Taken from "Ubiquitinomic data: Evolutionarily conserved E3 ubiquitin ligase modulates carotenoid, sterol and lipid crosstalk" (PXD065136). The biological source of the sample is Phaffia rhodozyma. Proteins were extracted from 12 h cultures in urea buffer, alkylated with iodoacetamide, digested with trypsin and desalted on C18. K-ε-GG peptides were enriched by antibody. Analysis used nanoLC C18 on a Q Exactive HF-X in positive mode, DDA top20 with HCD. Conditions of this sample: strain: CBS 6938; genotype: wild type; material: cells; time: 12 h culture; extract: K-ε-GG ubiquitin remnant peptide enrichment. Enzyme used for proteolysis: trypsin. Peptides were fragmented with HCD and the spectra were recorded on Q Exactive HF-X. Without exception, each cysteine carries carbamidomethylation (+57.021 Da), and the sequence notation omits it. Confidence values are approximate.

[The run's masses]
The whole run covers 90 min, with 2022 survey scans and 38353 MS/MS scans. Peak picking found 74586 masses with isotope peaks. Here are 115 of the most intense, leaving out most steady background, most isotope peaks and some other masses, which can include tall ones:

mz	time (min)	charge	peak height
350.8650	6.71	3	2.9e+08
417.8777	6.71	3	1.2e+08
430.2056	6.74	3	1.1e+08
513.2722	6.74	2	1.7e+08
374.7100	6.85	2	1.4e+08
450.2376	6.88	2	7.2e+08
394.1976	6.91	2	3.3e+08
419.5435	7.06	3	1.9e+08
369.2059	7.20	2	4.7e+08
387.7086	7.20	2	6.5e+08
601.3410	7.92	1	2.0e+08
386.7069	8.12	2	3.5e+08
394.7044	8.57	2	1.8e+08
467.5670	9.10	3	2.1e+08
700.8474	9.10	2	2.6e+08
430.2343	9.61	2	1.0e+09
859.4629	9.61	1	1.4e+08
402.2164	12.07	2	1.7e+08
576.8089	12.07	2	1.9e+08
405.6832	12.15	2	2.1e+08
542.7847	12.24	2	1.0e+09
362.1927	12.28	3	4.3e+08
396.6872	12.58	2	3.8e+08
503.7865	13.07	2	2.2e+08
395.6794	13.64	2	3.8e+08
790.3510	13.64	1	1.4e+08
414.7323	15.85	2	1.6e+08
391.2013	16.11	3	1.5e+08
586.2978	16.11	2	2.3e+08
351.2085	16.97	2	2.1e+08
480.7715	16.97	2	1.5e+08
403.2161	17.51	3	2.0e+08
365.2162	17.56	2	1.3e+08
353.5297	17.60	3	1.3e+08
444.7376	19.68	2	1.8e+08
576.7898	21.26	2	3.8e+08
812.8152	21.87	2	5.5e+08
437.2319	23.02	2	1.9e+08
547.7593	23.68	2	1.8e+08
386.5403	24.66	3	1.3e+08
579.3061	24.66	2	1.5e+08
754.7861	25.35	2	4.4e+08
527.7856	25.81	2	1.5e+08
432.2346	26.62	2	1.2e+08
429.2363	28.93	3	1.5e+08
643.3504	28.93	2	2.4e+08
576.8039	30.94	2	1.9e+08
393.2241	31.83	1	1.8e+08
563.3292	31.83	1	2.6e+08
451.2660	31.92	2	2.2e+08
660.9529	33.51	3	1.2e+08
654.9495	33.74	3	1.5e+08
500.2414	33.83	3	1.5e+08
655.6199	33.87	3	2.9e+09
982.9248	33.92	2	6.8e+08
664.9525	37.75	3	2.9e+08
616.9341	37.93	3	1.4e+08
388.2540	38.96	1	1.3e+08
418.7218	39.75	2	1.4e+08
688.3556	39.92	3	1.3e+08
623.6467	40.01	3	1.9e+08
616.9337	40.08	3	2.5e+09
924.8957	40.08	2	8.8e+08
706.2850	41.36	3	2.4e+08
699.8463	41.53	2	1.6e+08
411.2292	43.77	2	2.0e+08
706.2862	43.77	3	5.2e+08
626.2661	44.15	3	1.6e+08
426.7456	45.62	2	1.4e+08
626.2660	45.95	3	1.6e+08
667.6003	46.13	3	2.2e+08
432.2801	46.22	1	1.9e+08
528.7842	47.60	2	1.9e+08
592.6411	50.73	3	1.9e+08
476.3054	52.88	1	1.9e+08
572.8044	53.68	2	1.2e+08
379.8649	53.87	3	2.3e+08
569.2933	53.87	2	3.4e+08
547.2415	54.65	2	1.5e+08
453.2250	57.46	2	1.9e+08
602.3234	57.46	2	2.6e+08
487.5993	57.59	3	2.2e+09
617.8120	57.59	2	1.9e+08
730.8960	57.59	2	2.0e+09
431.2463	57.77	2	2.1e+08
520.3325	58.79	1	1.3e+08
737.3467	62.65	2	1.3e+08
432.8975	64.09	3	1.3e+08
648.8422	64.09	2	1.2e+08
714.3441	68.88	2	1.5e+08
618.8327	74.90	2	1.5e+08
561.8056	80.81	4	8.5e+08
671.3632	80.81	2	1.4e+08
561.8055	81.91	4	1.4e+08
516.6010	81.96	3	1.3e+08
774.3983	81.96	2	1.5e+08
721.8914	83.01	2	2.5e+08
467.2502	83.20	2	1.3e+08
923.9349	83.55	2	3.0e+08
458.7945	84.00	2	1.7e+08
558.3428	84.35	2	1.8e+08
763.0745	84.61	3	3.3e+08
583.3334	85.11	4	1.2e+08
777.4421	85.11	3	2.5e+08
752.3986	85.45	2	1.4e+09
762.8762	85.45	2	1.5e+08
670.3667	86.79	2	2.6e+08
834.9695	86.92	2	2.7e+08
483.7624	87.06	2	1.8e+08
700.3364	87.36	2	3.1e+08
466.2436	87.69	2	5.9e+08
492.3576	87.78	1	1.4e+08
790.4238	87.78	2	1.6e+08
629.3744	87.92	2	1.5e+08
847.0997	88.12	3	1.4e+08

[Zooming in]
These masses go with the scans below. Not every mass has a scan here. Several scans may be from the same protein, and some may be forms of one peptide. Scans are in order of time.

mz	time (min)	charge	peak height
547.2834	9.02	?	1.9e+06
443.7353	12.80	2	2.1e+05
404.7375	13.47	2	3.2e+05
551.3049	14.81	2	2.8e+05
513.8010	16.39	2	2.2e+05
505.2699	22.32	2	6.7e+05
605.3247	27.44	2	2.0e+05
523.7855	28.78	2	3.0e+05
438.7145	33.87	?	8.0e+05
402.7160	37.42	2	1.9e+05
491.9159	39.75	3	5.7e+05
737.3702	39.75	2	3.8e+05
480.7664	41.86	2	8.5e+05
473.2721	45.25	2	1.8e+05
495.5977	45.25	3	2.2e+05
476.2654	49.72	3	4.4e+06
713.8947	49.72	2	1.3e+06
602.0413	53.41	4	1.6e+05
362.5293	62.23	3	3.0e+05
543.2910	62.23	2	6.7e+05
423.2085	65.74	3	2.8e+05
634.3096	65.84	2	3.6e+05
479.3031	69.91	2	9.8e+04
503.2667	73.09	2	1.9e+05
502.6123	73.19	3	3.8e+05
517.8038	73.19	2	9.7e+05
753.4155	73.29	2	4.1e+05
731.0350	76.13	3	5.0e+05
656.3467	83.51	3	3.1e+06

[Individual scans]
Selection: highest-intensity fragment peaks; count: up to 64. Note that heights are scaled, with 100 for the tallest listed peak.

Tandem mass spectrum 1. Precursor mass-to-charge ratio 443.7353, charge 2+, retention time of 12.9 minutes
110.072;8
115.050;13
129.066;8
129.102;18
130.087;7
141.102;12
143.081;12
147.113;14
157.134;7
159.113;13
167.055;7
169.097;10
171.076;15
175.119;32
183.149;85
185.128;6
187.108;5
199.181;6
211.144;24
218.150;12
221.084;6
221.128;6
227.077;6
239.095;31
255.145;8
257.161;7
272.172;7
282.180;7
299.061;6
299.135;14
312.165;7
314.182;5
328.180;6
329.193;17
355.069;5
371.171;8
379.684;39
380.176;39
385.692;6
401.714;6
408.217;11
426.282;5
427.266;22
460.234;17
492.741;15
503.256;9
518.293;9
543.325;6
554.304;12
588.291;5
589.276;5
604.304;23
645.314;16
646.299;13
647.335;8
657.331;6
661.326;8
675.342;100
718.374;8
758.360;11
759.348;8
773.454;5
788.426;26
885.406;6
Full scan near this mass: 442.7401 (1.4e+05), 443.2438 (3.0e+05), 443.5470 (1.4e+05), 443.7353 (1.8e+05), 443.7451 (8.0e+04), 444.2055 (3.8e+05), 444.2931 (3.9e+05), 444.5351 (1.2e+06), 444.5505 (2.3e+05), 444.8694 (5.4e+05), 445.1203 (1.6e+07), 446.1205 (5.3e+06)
Sequence: APAGLDQSK
Match confidence: moderate, 75%
Source protein: Fatty acid synthase complex subunit beta (A0A0F7SU12, Phaffia rhodozyma), if the peptide is right
Labelled peaks: 129.10: y1-H2O | 130.09: y1-NH3 | 141.10: a2 | 147.11: y1 | 169.10: b2 | 408.22: y8(2+) | 647.34: y6 | 718.37: y7
Likely interfering peptide: PIATSSGPR, 2+, precursor 443.24. Ions: 175.12: y1 | 211.14: b2 | 272.17: y2 | 282.18: b3 | 329.19: y3 | 503.26: y5 | 604.30: y6 | 675.34: y7 | 788.43: y8

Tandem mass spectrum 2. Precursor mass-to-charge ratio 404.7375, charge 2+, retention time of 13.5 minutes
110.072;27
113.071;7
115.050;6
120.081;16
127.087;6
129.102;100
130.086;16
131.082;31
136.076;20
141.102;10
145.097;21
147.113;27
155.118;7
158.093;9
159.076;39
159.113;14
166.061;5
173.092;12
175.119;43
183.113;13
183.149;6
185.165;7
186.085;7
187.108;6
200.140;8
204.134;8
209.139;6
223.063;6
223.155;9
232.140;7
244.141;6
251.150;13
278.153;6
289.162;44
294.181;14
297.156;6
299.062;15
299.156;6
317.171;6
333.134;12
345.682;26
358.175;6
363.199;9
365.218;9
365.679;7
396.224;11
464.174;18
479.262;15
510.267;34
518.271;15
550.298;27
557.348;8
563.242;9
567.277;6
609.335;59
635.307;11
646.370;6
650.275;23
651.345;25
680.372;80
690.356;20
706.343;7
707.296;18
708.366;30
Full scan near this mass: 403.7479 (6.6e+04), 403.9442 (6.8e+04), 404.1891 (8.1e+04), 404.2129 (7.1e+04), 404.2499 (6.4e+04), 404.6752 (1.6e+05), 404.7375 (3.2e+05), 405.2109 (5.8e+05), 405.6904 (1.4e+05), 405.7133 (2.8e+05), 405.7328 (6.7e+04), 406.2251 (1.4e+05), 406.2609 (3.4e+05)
Sequence: KAVFSTR
Match confidence: very strong, 99%
Source protein: Fatty acid synthase complex subunit beta (A0A0F7SU12, Phaffia rhodozyma)
Labelled peaks: 120.08: F immonium | 158.09: y1-NH3 | 175.12: y1 | 183.11: b2-NH3 | 200.14: b2 | 363.20: y3 | 396.22: prec-NH3(2+) | 510.27: y4 | 609.34: y5 | 680.37: y6
Likely interfering peptide: TGTANAFK, 2+, precursor 405.21. Ions: 147.11: y1 | 159.08: b2 | 294.18: y2 | 365.22: y3 | 479.26: y4 | 550.30: y5 | 651.35: y6 | 708.37: y7

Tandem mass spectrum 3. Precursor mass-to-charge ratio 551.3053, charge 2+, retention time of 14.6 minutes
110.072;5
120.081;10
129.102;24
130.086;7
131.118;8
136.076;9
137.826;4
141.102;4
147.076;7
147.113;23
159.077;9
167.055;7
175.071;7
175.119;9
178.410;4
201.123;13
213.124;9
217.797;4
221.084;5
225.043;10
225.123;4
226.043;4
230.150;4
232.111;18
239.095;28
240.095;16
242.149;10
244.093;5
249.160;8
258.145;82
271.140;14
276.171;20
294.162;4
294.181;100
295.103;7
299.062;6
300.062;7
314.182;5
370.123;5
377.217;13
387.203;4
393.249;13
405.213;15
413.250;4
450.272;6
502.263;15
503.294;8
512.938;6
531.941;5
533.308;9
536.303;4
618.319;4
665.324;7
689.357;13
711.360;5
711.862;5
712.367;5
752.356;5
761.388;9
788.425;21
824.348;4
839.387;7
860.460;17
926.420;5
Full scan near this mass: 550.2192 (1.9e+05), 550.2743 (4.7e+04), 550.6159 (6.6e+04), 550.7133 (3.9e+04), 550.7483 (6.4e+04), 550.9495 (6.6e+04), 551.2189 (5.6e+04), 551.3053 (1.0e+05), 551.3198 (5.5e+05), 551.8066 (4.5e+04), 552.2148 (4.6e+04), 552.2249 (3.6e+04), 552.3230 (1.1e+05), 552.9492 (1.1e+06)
Sequence: AK(gg)VADIQSR
Match confidence: moderate, 75%
Source protein: Fatty acid synthase complex subunit beta (A0A0F7SU12, Phaffia rhodozyma), if the peptide is right
Labelled peaks: 175.12: y1 | 314.18: b2 | 413.25: b3 | 503.29: y4 | 618.32: y5 | 689.36: y6 | 788.43: y7

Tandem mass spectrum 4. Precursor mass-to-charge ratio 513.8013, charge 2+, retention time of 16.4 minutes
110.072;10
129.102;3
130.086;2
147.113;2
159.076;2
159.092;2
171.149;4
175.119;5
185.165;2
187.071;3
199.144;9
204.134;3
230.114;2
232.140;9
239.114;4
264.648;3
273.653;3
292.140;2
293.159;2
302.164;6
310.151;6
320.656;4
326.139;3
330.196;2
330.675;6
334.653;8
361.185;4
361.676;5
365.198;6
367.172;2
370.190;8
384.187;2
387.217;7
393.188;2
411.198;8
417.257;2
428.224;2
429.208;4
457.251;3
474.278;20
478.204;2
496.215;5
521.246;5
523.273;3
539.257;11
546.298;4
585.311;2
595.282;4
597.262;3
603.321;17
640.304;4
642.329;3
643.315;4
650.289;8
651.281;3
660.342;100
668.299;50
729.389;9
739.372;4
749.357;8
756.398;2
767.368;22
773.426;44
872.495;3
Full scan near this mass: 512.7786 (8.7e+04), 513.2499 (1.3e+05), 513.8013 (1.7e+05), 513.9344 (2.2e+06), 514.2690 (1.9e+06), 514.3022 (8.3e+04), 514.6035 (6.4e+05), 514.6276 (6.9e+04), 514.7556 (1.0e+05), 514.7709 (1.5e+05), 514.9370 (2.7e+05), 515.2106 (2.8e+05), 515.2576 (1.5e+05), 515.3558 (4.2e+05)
Sequence: VVVPGEK(gg)GK
Match confidence: strong, 90%
Source protein: Fatty acid synthase complex subunit beta (A0A0F7SU12, Phaffia rhodozyma)
Labelled peaks: 129.10: y1-H2O | 130.09: y1-NH3 | 147.11: y1 | 171.15: a2 | 199.14: b2 | 204.13: y2 | 365.20: y6(2+) | 729.39: y6

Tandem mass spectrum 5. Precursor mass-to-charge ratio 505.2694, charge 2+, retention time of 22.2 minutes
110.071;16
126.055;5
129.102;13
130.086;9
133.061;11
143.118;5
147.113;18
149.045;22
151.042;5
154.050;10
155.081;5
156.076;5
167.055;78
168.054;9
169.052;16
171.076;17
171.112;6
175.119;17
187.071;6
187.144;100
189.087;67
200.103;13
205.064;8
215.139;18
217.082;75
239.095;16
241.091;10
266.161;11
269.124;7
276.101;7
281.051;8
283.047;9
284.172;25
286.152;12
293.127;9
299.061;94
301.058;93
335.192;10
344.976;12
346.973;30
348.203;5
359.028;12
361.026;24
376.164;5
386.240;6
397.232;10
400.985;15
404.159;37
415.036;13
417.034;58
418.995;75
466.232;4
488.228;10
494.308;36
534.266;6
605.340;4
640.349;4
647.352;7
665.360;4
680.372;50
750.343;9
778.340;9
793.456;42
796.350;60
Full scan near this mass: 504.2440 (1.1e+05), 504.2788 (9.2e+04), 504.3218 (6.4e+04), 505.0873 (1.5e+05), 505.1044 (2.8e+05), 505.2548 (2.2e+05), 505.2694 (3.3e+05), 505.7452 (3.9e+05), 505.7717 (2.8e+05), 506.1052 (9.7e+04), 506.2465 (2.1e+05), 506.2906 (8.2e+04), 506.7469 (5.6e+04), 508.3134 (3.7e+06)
Sequence: SELGEPIHK
Match confidence: very strong, 99%
Source protein: Fatty acid synthase complex subunit beta (A0A0F7SU12, Phaffia rhodozyma)
Labelled peaks: 110.07: H immonium | 129.10: y1-H2O | 130.09: y1-NH3 | 147.11: y1 | 189.09: a2 | 217.08: b2 | 266.16: y2-H2O | 284.17: y2 | 348.20: PIH internal | 397.23: y7(2+) | 494.31: y4 | 605.34: y5-H2O | 680.37: y6 | 793.46: y7

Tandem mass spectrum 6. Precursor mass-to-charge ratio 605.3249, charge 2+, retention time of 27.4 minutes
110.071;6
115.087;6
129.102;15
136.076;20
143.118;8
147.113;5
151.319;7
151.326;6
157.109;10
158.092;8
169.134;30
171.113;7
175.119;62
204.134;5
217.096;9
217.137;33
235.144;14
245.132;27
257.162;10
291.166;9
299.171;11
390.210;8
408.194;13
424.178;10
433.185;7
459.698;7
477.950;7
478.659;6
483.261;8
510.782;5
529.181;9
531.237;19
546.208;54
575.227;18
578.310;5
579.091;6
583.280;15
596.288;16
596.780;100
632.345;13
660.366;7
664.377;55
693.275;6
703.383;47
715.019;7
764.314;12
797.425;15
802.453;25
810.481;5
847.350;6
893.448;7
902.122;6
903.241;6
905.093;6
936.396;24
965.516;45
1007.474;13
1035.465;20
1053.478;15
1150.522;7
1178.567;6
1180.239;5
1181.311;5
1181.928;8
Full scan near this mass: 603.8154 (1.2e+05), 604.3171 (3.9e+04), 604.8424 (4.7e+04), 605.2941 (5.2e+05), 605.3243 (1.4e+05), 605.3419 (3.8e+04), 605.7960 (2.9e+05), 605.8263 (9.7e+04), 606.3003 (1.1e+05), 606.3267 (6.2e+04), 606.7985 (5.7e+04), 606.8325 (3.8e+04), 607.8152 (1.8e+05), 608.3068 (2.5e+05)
Sequence: LMYVAK(gg)QSR
Match confidence: very strong, 99%
Source protein: Fatty acid synthase complex subunit beta (A0A0F7SU12, Phaffia rhodozyma)
Labelled peaks: 136.08: Y immonium | 157.11: y1-H2O | 158.09: y1-NH3 | 175.12: y1 | 217.14: a2 | 245.13: b2 | 390.21: y3 | 408.19: b3 | 483.26: y7(2+) | 632.35: y4 | 703.38: y5 | 802.45: y6 | 965.52: y7

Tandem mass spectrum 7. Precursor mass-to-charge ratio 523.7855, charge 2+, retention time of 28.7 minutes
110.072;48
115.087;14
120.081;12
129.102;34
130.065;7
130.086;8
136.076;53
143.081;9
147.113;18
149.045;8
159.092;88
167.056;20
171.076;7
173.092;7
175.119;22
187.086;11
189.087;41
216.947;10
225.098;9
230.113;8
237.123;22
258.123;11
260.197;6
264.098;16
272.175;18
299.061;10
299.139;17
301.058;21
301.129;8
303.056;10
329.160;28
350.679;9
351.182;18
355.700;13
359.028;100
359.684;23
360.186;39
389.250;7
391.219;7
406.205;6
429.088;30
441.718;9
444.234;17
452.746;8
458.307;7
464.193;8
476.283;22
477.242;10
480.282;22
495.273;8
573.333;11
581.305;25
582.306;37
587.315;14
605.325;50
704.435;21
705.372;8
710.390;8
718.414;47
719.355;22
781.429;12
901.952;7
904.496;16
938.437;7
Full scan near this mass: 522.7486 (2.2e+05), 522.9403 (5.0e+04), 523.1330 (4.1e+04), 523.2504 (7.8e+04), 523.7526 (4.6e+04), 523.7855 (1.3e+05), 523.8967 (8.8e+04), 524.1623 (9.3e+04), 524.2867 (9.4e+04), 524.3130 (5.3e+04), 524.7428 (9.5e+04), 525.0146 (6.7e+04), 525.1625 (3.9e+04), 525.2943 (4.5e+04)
Sequence: AAWLESK(gg)K
Match confidence: very strong, 99%
Source protein: Fatty acid synthase complex subunit beta (A0A0F7SU12, Phaffia rhodozyma)
Labelled peaks: 115.09: a2 | 129.10: y1-H2O | 130.09: y1-NH3 | 143.08: b2 | 147.11: y1 | 159.09: W immonium | 329.16: b3 | 389.25: y2 | 444.23: y6-NH3(2+) | 452.75: y6(2+) | 476.28: y3 | 587.32: y4-H2O | 605.33: y4 | 718.41: y5 | 904.50: y6

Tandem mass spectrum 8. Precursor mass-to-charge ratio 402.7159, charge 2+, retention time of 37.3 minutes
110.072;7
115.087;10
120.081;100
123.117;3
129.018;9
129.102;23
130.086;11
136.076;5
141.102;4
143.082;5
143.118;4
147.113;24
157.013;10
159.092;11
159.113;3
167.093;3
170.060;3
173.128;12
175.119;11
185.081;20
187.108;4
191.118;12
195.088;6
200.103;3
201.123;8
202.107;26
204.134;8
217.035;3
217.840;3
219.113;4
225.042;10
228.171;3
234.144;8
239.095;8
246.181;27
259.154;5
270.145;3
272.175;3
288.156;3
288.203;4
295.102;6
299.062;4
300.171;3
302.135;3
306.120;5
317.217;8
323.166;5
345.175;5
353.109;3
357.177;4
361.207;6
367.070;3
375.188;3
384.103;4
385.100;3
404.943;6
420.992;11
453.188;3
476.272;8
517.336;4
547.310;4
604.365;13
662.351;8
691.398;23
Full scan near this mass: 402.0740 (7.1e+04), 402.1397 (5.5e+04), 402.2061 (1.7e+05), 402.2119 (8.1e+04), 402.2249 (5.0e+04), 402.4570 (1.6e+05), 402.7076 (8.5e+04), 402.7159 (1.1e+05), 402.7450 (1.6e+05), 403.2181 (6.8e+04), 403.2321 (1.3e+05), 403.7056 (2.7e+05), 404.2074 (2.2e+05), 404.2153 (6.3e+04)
Compared with scan 7, this peptide measures about 242.14 Da lighter. The peaks in common include that scan's b2 and y1. Shifted by that mass: that scan's y3 to 234.14 (y2 here), y5 to 476.27 (y4 here), y6 to 662.35 (y5 here).
Sequence: AAWLESK
Match confidence: strong, 95%
Source protein: Fatty acid synthase complex subunit beta (A0A0F7SU12, Phaffia rhodozyma)
Labelled peaks: 115.09: a2 | 129.10: y1-H2O | 130.09: y1-NH3 | 143.08: b2 | 147.11: y1 | 159.09: W immonium | 234.14: y2 | 323.17: y5-NH3(2+) | 345.18: y3-H2O | 476.27: y4 | 662.35: y5
Likely interfering peptide: ISSSLLGK, 2+, precursor 402.74. Ions: 201.12: b2 | 204.13: y2 | 288.16: b3 | 317.22: y3 | 375.19: b4 | 517.34: y5 | 604.37: y6 | 691.40: y7

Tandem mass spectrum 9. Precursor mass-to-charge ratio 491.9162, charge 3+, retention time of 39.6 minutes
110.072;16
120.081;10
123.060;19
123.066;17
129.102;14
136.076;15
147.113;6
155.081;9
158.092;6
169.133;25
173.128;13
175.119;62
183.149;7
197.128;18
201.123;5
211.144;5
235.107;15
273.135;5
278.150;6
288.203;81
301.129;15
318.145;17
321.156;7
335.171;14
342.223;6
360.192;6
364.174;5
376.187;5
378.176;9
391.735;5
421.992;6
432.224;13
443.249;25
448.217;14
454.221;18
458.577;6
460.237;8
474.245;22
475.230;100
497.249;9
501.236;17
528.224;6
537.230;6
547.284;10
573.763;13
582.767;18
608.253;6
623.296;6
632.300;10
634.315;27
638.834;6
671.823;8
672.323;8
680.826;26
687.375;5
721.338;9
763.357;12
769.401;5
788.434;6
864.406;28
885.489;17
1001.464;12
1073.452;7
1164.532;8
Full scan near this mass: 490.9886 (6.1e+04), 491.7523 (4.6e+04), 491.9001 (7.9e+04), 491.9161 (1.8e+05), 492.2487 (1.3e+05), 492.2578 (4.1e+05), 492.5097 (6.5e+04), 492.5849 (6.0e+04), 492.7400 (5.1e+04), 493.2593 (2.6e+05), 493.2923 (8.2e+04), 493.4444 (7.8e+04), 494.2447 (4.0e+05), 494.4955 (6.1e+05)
Sequence: IPVYHTESGSDLR
Match confidence: very strong, 99%
Source protein: Fatty acid synthase complex subunit beta (A0A0F7SU12, Phaffia rhodozyma)
Labelled peaks: 110.07: H immonium | 136.08: Y immonium | 158.09: y1-NH3 | 169.13: PV-CO internal | 175.12: y1 | 183.15: a2 | 197.13: PV internal | 211.14: b2 | 273.14: YH-CO internal | 288.20: y2 | 301.13: YH internal | 360.19: PVY internal | 454.22: y12(3+) | 497.25: PVYH internal | 501.24: y9(2+) | 547.28: y5 | 573.76: y10-H2O(2+) | 582.77: y10(2+) | 623.30: y11-H2O(2+) | 632.30: y11(2+) | 634.32: y6 | 671.82: y12-H2O(2+) | 672.32: y12-H2O(2+)+i | 680.83: y12(2+) | 763.36: y7 | 864.41: y8 | 1001.46: y9 | 1164.53: y10

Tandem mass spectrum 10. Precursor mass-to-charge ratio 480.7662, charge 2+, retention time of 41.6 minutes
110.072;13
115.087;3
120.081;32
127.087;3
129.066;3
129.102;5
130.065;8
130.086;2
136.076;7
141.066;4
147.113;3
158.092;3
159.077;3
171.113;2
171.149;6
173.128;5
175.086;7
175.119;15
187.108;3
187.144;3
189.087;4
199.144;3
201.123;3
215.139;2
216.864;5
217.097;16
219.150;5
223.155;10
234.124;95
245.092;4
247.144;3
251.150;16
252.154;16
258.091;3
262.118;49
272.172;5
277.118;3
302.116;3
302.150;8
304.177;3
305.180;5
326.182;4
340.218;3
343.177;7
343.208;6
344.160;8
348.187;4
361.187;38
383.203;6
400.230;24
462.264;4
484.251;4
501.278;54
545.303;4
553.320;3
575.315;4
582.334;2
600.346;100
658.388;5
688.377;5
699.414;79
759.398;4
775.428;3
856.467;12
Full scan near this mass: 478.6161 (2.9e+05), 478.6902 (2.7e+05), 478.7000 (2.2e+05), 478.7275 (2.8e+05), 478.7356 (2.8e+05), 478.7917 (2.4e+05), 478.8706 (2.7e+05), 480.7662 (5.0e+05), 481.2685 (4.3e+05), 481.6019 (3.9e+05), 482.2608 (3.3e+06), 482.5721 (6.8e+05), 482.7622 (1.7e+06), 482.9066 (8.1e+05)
Sequence: NFVVTGPAR
Match confidence: very strong, 99%
Source protein: Fatty acid synthase complex subunit beta (A0A0F7SU12, Phaffia rhodozyma)
Labelled peaks: 120.08: F immonium | 141.07: TG-H2O internal | 158.09: y1-NH3 | 159.08: TG internal | 171.15: VV-CO internal | 173.13: VT-CO internal | 175.12: y1 | 199.14: VV internal | 201.12: VT internal | 219.15: FV-CO internal | 234.12: a2 | 245.09: b2-NH3 | 247.14: FV internal | 262.12: b2 | 326.18: y3-NH3 | 343.18: b3-H2O | 343.21: y3 | 344.16: b3-NH3 | 361.19: b3 | 383.20: y4-NH3 | 400.23: y4 | 484.25: y5-NH3 | 501.28: y5 | 582.33: y6-H2O | 600.35: y6 | 699.41: y7

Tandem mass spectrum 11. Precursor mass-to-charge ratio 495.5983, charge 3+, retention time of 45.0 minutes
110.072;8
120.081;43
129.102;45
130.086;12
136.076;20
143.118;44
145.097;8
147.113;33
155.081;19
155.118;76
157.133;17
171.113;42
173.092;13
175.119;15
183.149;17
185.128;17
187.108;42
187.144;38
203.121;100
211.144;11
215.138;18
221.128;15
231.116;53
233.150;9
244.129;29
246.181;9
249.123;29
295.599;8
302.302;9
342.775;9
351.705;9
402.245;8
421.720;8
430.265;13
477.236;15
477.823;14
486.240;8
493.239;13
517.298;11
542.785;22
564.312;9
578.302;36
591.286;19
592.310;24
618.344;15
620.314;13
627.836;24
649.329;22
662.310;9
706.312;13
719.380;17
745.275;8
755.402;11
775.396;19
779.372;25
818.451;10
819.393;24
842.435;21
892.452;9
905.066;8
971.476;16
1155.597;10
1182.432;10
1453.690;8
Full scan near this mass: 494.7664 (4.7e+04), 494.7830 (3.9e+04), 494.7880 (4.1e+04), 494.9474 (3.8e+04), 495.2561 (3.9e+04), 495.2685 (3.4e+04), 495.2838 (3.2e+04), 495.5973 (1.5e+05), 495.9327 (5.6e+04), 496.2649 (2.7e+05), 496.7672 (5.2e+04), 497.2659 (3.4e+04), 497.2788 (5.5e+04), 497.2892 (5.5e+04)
Sequence: VMVALESHTSPSVK
Match confidence: very strong, 99%
Source protein: Fatty acid synthase complex subunit beta (A0A0F7SU12, Phaffia rhodozyma)
Labelled peaks: 110.07: H immonium | 129.10: y1-H2O | 130.09: y1-NH3 | 147.11: y1 | 203.12: a2 | 231.12: b2 | 246.18: y2 | 421.72: y8(2+) | 430.27: y4 | 477.24: y9-H2O(2+) | 486.24: y9(2+) | 517.30: y5 | 542.79: y10(2+) | 578.30: y11(2+) | 618.34: y6 | 627.84: y12(2+) | 755.40: y7 | 842.44: y8 | 971.48: y9 | 1155.60: y11

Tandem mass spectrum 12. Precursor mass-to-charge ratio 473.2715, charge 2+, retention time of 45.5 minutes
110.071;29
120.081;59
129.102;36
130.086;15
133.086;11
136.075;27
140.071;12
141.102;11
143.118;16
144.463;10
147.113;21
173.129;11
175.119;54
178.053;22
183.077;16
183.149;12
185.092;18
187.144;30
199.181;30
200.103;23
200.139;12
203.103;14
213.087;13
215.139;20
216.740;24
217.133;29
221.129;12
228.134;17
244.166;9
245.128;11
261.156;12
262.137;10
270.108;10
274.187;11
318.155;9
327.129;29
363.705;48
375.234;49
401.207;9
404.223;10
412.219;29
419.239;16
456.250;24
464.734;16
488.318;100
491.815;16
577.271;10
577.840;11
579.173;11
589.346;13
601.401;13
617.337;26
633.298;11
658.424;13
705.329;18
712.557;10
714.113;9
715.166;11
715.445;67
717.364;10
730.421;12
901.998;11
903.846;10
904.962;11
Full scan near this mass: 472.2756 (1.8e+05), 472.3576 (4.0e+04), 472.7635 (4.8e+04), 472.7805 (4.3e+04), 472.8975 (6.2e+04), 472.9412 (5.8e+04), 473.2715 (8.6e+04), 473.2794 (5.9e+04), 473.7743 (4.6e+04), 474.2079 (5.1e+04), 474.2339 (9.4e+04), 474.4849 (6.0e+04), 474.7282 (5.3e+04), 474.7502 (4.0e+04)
Sequence: ETGGILTVR
Match confidence: very strong, 99%
Source protein: Fatty acid synthase complex subunit beta (A0A0F7SU12, Phaffia rhodozyma)
Labelled peaks: 175.12: y1 | 203.10: a2 | 213.09: b2-H2O | 228.13: GGI internal | 270.11: b3-H2O | 274.19: y2 | 327.13: b4-H2O | 375.23: y3 | 488.32: y4 | 601.40: y5 | 658.42: y6 | 715.45: y7

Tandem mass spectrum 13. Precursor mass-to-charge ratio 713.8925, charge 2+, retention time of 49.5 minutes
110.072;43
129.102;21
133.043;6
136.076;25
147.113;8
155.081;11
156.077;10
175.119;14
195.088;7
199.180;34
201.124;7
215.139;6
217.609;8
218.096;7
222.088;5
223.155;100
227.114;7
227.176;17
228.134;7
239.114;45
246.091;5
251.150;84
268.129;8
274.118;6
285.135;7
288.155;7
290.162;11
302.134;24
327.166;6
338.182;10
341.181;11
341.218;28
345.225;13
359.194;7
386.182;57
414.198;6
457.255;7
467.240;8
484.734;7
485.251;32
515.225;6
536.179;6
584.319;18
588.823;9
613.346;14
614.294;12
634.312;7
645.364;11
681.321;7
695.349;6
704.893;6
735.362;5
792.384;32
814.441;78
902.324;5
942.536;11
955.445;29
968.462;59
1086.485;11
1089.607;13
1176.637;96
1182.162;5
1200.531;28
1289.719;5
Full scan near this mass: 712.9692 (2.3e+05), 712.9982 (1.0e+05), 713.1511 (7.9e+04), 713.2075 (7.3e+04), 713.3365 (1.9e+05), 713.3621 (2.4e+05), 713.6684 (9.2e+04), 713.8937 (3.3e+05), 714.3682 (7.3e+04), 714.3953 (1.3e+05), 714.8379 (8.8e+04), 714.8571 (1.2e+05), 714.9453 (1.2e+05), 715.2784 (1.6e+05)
Sequence: HISFKPGSVEGIR
Match confidence: very strong, 99%
Source protein: Fatty acid synthase complex subunit beta (A0A0F7SU12, Phaffia rhodozyma)
Labelled peaks: 110.07: H immonium | 155.08: PG internal | 175.12: y1 | 201.12: IS internal | 223.16: a2 | 251.15: b2 | 338.18: b3 | 341.18: PGSV internal | 345.23: y3 | 457.26: a4 | 467.24: b4-H2O | 485.25: b4 | 588.82: y11(2+) | 613.35: b5 | 645.36: y12(2+) | 704.89: prec-H2O(2+) | 814.44: y8 | 942.54: y9 | 1089.61: y10 | 1176.64: y11 | 1289.72: y12

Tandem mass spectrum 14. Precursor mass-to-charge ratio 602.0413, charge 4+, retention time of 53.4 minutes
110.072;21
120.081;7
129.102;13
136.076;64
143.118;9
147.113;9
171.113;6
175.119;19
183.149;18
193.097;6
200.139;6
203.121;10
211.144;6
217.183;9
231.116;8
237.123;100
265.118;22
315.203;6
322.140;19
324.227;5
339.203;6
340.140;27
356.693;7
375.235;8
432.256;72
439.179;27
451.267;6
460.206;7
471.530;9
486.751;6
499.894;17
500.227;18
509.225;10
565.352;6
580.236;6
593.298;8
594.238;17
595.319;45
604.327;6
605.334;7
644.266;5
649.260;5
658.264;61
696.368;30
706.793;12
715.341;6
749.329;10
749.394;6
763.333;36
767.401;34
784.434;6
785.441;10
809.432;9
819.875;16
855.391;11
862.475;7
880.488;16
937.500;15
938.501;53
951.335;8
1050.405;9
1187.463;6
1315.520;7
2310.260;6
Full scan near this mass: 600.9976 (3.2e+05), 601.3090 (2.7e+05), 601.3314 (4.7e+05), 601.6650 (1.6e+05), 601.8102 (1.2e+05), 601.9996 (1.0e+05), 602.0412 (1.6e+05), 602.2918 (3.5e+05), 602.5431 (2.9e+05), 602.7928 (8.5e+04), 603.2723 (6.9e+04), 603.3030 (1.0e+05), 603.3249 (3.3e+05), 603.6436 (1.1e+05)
Sequence: AGGHHSCEDVHQPILATYGSIR
Match confidence: very strong, 99%
Source protein: Fatty acid synthase complex subunit beta (A0A0F7SU12, Phaffia rhodozyma)
Labelled peaks: 110.07: H immonium | 136.08: Y immonium | 175.12: y1 | 183.15: PI-CO internal | 211.14: PI internal | 265.12: b6-H2O(2+) | 322.14: TYG internal | 324.23: PIL internal | 339.20: QPI internal | 375.24: y3 | 432.26: y4 | 439.18: b12(3+) | 460.21: b5 | 471.53: b13(3+) | 509.23: b14(3+) | 594.24: b11(2+) | 595.32: y5 | 649.26: b12-H2O(2+) | 658.26: b12(2+) | 696.37: y6 | 706.79: b13(2+) | 749.39: y7-H2O | 763.33: b14(2+) | 767.40: y7 | 819.88: b15(2+) | 855.39: b16(2+) | 862.48: y8-H2O | 880.49: y8 | 951.34: b9 | 1050.41: b10 | 1187.46: b11 | 1315.52: b12

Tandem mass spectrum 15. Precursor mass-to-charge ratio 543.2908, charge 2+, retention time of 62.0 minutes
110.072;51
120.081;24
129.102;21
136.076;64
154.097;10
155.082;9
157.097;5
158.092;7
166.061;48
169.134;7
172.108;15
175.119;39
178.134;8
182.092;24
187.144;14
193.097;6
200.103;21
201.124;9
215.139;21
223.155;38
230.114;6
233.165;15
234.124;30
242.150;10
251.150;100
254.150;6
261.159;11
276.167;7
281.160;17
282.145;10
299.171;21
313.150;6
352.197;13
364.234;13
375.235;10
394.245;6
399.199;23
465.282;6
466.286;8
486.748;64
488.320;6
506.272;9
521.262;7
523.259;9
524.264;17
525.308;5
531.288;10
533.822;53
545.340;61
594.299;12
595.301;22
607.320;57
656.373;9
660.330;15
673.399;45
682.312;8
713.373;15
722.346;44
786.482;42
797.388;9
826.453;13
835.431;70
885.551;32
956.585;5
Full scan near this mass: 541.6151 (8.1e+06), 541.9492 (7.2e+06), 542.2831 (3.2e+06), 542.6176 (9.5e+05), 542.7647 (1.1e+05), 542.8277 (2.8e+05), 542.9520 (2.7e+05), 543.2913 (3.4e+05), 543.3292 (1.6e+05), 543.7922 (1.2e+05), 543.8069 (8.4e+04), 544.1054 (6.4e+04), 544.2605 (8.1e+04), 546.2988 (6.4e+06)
Sequence: IHIDTPFSR
Match confidence: very strong, 99%
Source protein: Fatty acid synthase complex subunit beta (A0A0F7SU12, Phaffia rhodozyma)
Labelled peaks: 110.07: H immonium | 120.08: F immonium | 158.09: y1-NH3 | 175.12: y1 | 223.16: a2 | 251.15: b2 | 364.23: b3 | 486.75: y8(2+) | 506.27: y4 | 607.32: y5 | 722.35: y6 | 835.43: y7
Likely interfering peptide: QAVLQGLVTR, 2+, precursor 542.83. Ions: 200.10: b2 | 276.17: y2 | 299.17: b3 | 375.24: y3 | 488.32: y4 | 545.34: y5 | 673.40: y6 | 786.48: y7 | 885.55: y8 | 956.59: y9

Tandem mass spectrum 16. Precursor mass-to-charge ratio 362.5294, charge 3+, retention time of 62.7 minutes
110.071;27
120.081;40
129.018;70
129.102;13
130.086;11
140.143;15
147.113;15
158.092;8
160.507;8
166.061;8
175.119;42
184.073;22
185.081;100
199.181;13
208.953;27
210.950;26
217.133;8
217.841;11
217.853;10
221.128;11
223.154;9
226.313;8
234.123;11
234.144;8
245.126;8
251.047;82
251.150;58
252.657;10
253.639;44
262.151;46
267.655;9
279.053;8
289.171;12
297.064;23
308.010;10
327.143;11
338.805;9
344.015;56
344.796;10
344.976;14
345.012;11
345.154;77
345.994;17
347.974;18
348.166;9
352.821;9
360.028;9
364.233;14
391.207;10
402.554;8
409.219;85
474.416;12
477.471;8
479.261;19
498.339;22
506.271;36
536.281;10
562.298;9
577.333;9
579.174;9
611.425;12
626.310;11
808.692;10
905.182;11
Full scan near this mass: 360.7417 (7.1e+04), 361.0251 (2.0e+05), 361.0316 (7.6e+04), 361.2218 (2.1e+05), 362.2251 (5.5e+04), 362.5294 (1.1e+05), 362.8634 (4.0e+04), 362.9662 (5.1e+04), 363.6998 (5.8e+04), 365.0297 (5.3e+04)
Same neutral mass as scan 15, at another charge. Recurring here: scan 15's b2, b3, y1 and y4.
Sequence: IHIDTPFSR
Match confidence: very strong, 99%
Source protein: Fatty acid synthase complex subunit beta (A0A0F7SU12, Phaffia rhodozyma)
Labelled peaks: 110.07: H immonium | 120.08: F immonium | 158.09: y1-NH3 | 175.12: y1 | 223.15: a2 | 245.13: y2-NH3 | 251.15: b2 | 253.64: y4(2+) | 262.15: y2 | 364.23: b3 | 391.21: y3-H2O | 409.22: y3 | 479.26: b4 | 506.27: y4 | 562.30: b5-H2O

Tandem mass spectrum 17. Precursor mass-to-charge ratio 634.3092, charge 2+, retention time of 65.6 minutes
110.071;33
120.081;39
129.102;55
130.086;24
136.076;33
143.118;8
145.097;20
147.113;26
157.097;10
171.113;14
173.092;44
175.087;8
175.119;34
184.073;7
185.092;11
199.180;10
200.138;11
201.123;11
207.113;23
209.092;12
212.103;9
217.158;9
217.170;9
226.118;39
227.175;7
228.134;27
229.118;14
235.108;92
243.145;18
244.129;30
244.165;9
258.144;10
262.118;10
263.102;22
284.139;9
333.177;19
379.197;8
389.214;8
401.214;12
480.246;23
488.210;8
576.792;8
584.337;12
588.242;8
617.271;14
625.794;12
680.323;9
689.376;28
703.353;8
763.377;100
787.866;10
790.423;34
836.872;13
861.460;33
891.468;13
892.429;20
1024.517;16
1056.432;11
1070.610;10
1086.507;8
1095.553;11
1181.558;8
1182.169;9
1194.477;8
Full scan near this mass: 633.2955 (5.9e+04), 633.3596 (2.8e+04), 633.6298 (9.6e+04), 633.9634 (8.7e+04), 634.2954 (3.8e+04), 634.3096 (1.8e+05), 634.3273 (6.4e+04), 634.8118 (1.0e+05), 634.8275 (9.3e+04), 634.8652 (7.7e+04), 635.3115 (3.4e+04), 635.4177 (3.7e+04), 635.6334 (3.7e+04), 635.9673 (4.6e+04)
Sequence: DFNKPWFGEK
Match confidence: very strong, 99%
Source protein: Fatty acid synthase complex subunit beta (A0A0F7SU12, Phaffia rhodozyma)
Labelled peaks: 120.08: F immonium | 129.10: y1-H2O | 130.09: y1-NH3 | 147.11: y1 | 235.11: a2 | 258.14: y2-H2O | 263.10: b2 | 333.18: y3 | 480.25: y4 | 488.21: b4-NH3 | 576.79: y9(2+) | 617.27: PWFGE internal | 625.79: prec-NH3(2+) | 763.38: y6 | 891.47: y7

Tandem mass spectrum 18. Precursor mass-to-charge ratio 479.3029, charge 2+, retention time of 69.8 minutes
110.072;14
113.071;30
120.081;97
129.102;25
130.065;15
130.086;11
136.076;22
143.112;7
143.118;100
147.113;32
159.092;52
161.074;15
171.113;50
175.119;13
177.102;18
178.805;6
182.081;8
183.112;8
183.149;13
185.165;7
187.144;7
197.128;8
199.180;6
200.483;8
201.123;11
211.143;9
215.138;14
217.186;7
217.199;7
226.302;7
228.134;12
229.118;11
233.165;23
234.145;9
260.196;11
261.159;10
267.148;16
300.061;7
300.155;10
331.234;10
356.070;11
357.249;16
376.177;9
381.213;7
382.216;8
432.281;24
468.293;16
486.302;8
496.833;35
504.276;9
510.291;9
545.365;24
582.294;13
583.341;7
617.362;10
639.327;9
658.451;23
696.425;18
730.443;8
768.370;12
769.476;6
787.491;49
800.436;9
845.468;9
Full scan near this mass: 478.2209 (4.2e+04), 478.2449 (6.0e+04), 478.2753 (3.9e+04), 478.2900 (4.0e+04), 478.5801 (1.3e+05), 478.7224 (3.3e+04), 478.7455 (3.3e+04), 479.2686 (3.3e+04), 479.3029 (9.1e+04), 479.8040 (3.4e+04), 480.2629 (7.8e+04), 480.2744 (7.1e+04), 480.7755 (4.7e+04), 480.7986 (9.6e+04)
Sequence: AVEIITALK
Match confidence: very strong, 99%
Source protein: Fatty acid synthase complex subunit beta (A0A0F7SU12, Phaffia rhodozyma)
Labelled peaks: 129.10: y1-H2O | 130.09: y1-NH3 | 143.12: a2 | 147.11: y1 | 171.11: b2 | 260.20: y2 | 300.16: b3 | 331.23: y3 | 432.28: y4 | 545.37: y5 | 658.45: y6 | 769.48: y7-H2O | 787.49: y7

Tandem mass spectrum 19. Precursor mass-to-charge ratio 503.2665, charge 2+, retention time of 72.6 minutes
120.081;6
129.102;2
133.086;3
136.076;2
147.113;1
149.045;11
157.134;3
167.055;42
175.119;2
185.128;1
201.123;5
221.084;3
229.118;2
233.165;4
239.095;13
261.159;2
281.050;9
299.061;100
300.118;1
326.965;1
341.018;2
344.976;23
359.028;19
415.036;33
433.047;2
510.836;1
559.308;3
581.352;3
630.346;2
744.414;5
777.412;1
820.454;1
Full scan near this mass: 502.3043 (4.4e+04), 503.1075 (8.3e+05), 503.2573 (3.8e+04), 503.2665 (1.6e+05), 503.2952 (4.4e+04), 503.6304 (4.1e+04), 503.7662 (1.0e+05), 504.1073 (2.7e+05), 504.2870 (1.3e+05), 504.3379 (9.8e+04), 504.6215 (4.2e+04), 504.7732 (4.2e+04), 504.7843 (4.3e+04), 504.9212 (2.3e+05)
Sequence: DLFAPSDLK
Match confidence: strong, 90%
Source protein: Fatty acid synthase complex subunit beta (A0A0F7SU12, Phaffia rhodozyma)
Labelled peaks: 120.08: F immonium | 129.10: y1-H2O | 147.11: y1 | 201.12: a2 | 229.12: b2 | 559.31: y5 | 630.35: y6 | 777.41: y7

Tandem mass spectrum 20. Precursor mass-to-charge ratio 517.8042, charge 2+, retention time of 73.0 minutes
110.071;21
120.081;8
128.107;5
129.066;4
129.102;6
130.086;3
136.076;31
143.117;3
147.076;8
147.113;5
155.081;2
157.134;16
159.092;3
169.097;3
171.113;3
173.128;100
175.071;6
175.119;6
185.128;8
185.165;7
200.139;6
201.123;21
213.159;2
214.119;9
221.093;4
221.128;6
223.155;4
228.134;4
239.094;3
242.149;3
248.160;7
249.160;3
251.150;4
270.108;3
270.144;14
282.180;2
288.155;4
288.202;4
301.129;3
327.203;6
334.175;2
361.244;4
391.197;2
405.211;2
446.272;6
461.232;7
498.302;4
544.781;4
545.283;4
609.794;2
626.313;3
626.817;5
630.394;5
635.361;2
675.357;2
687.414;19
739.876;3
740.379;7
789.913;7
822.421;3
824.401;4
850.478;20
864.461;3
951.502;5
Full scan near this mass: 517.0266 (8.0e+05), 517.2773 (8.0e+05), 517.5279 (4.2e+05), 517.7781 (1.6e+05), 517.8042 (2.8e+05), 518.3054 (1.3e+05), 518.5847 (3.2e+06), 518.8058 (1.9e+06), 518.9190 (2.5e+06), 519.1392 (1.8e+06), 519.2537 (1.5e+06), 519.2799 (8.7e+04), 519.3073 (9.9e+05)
Sequence: ALYGLATGLR
Match confidence: very strong, 99%
Source protein: Fatty acid synthase complex subunit beta (A0A0F7SU12, Phaffia rhodozyma)
Labelled peaks: 136.08: Y immonium | 157.13: a2 | 175.12: y1 | 185.13: b2 | 242.15: GLA internal | 288.20: y2 | 334.18: LYG internal | 405.21: b4 | 446.27: y4 | 630.39: y6 | 687.41: y7 | 850.48: y8
Likely interfering peptide: SLSSLVNLYHSTQHHITK, 4+, precursor 517.03. Ions: 147.11: y1 | 201.12: b2 | 248.16: y2 | 288.16: b3 | 361.24: y3 | 498.30: y4 | 635.36: y5 | 951.50: y8

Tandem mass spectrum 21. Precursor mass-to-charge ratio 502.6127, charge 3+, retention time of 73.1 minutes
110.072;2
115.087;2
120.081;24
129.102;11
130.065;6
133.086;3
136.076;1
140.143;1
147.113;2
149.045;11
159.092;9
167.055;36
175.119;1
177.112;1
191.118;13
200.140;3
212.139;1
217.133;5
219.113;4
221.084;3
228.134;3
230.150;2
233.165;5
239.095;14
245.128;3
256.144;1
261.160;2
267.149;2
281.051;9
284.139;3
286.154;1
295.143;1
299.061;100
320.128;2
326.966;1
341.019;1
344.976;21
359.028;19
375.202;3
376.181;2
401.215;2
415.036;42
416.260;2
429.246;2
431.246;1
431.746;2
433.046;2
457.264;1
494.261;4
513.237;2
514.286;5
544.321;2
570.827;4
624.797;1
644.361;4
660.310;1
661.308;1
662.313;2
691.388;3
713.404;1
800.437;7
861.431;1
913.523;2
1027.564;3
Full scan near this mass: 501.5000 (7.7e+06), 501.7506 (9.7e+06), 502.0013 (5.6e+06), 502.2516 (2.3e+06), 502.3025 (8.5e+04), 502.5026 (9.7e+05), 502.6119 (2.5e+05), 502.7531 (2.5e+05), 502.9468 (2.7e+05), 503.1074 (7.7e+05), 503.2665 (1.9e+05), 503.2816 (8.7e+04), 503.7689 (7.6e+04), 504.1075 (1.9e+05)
Sequence: AFFLNISQRPGQK
Match confidence: very strong, 99%
Source protein: Fatty acid synthase complex subunit beta (A0A0F7SU12, Phaffia rhodozyma)
Labelled peaks: 120.08: F immonium | 129.10: y1-H2O | 147.11: y1 | 191.12: a2 | 219.11: b2 | 429.25: y4 | 457.26: y8(2+) | 514.29: y9(2+) | 570.83: y10(2+) | 644.36: y11(2+) | 713.40: y6 | 800.44: y7 | 913.52: y8 | 1027.56: y9

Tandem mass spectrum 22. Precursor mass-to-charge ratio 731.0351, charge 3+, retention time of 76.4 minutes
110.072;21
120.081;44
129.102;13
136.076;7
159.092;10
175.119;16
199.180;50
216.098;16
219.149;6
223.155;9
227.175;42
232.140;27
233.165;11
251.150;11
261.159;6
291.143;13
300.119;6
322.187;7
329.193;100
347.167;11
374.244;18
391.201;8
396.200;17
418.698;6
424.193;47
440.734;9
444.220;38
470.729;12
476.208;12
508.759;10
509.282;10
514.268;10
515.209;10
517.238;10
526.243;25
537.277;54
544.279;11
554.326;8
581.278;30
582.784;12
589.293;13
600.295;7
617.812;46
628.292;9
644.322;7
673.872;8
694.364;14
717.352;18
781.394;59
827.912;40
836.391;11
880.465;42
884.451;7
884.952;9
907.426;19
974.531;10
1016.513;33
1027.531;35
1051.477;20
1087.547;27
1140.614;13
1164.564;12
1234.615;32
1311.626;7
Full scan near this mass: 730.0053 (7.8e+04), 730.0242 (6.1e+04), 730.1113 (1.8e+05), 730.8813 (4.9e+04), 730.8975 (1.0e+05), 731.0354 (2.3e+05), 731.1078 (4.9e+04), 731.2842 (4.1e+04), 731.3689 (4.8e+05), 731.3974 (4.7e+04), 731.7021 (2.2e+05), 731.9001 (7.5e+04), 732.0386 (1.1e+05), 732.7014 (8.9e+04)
Sequence: TNAHLPSDSQLFVSLHN(deam)GPR
Match confidence: very strong, 99%
Source protein: Fatty acid synthase complex subunit beta (A0A0F7SU12, Phaffia rhodozyma)
Labelled peaks: 110.07: H immonium | 120.08: F immonium | 175.12: y1 | 216.10: b2 | 223.16: HL-CO internal | 233.17: LF-CO internal | 251.15: HL internal | 261.16: LF internal | 291.14: y5(2+) | 300.12: PSD internal | 322.19: AHL internal | 329.19: y3 | 391.20: y7(2+) | 396.20: a4 | 418.70: b8(2+) | 424.19: b4 | 440.73: y8(2+) | 444.22: y4 | 509.28: a5 | 514.27: y9(2+) | 515.21: PSDSQ internal | 517.24: b10-H2O(2+) | 526.24: b10(2+) | 537.28: b5 | 581.28: y5 | 582.78: b11(2+) | 628.29: PSDSQL internal | 694.36: y6 | 781.39: y7 | 827.91: y15(2+) | 836.39: b8 | 880.47: y8 | 884.45: y16(2+) | 884.95: y16(2+)+i | 1027.53: y9 | 1051.48: b10 | 1140.61: y10 | 1164.56: b11 | 1311.63: b12

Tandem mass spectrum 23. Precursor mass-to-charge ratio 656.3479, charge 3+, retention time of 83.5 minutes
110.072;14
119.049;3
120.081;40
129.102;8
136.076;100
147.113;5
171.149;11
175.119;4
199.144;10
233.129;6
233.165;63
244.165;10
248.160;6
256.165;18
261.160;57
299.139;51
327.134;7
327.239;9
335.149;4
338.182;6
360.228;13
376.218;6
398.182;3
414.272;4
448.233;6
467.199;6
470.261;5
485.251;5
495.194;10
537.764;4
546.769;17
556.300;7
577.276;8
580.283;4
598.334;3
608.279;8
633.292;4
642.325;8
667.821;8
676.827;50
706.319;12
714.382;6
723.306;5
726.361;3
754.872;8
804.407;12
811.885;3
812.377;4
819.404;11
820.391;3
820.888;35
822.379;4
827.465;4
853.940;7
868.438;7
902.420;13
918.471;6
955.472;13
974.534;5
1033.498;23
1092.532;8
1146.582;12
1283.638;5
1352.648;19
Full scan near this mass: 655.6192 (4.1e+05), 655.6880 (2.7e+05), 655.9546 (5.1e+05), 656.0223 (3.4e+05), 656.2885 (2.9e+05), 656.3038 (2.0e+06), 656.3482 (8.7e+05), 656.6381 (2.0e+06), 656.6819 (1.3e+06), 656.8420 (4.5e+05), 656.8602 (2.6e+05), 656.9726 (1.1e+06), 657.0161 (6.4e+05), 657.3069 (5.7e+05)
Sequence: FLVVGVPYHSSYLEGATK
Match confidence: very strong, 99%
Source protein: Fatty acid synthase complex subunit beta (A0A0F7SU12, Phaffia rhodozyma)
Labelled peaks: 110.07: H immonium | 120.08: F immonium | 129.10: y1-H2O | 136.08: Y immonium | 147.11: y1 | 171.15: VV-CO internal | 199.14: VV internal | 233.17: a2 | 248.16: y2 | 256.17: VVG internal | 261.16: b2 | 360.23: b3 | 376.22: y4 | 398.18: PYH internal | 537.76: y10-H2O(2+) | 546.77: y10(2+) | 667.82: y12-H2O(2+) | 676.83: y12(2+) | 726.36: y13(2+) | 754.87: y14(2+) | 804.41: y15(2+) | 853.94: y16(2+) | 868.44: y8 | 955.47: y9 | 1092.53: y10 | 1352.65: y12
Likely interfering peptide: YYGGNEHIDVLEELCR, 3+, precursor 656.30. Ions: 175.12: y1 | 327.13: b2 | 335.15: y2 | 448.23: y3 | 577.28: y4 | 706.32: y5 | 819.40: y6 | 918.47: y7 | 1033.50: y8 | 1146.58: y9 | 1283.64: y10

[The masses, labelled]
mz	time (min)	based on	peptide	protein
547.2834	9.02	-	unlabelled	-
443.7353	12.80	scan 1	APAGLDQSK (uncertain)	Fatty acid synthase complex subunit beta (A0A0F7SU12), if the peptide is right
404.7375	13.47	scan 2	KAVFSTR	Fatty acid synthase complex subunit beta (A0A0F7SU12)
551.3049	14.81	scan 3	AK(gg)VADIQSR (uncertain)	Fatty acid synthase complex subunit beta (A0A0F7SU12), if the peptide is right
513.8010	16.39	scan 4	VVVPGEK(gg)GK	Fatty acid synthase complex subunit beta (A0A0F7SU12)
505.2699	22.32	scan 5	SELGEPIHK	Fatty acid synthase complex subunit beta (A0A0F7SU12)
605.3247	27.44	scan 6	LMYVAK(gg)QSR	Fatty acid synthase complex subunit beta (A0A0F7SU12)
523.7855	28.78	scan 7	AAWLESK(gg)K	Fatty acid synthase complex subunit beta (A0A0F7SU12)
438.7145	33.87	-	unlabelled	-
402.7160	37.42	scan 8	AAWLESK	Fatty acid synthase complex subunit beta (A0A0F7SU12)
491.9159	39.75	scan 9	IPVYHTESGSDLR	Fatty acid synthase complex subunit beta (A0A0F7SU12)
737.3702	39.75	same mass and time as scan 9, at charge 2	IPVYHTESGSDLR	Fatty acid synthase complex subunit beta (A0A0F7SU12)
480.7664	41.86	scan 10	NFVVTGPAR	Fatty acid synthase complex subunit beta (A0A0F7SU12)
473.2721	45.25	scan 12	ETGGILTVR	Fatty acid synthase complex subunit beta (A0A0F7SU12)
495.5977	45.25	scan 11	VMVALESHTSPSVK	Fatty acid synthase complex subunit beta (A0A0F7SU12)
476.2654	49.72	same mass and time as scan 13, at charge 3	HISFKPGSVEGIR	Fatty acid synthase complex subunit beta (A0A0F7SU12)
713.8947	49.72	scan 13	HISFKPGSVEGIR	Fatty acid synthase complex subunit beta (A0A0F7SU12)
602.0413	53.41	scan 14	AGGHHSCEDVHQPILATYGSIR	Fatty acid synthase complex subunit beta (A0A0F7SU12)
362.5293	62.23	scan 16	IHIDTPFSR	Fatty acid synthase complex subunit beta (A0A0F7SU12)
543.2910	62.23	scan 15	IHIDTPFSR	Fatty acid synthase complex subunit beta (A0A0F7SU12)
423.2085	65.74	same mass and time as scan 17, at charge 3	DFNKPWFGEK	Fatty acid synthase complex subunit beta (A0A0F7SU12)
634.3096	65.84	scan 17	DFNKPWFGEK	Fatty acid synthase complex subunit beta (A0A0F7SU12)
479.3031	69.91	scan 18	AVEIITALK	Fatty acid synthase complex subunit beta (A0A0F7SU12)
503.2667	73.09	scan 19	DLFAPSDLK	Fatty acid synthase complex subunit beta (A0A0F7SU12)
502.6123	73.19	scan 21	AFFLNISQRPGQK	Fatty acid synthase complex subunit beta (A0A0F7SU12)
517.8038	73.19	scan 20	ALYGLATGLR	Fatty acid synthase complex subunit beta (A0A0F7SU12)
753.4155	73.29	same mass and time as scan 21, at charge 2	AFFLNISQRPGQK	Fatty acid synthase complex subunit beta (A0A0F7SU12)
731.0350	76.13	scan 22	TNAHLPSDSQLFVSLHN(deam)GPR	Fatty acid synthase complex subunit beta (A0A0F7SU12)
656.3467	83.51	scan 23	FLVVGVPYHSSYLEGATK	Fatty acid synthase complex subunit beta (A0A0F7SU12)

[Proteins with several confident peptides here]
- Scans 2, 4, 5, 6, 7, 8, 9, 10, 11, 12, 13, 14, 15, 16, 17, 18, 19, 20, 21, 22 and 23: 20 peptides of Fatty acid synthase complex subunit beta (A0A0F7SU12, Phaffia rhodozyma). These scans cover residues 390-428, 447-471, 482-503, 563-571, 604-612, 718-726, 732-744, 767-788, 836-849, 870-887, 912-919, 929-938, 962-970 and 1037-1049 of its 1910 residues. Scans 1 and 3 may belong here too.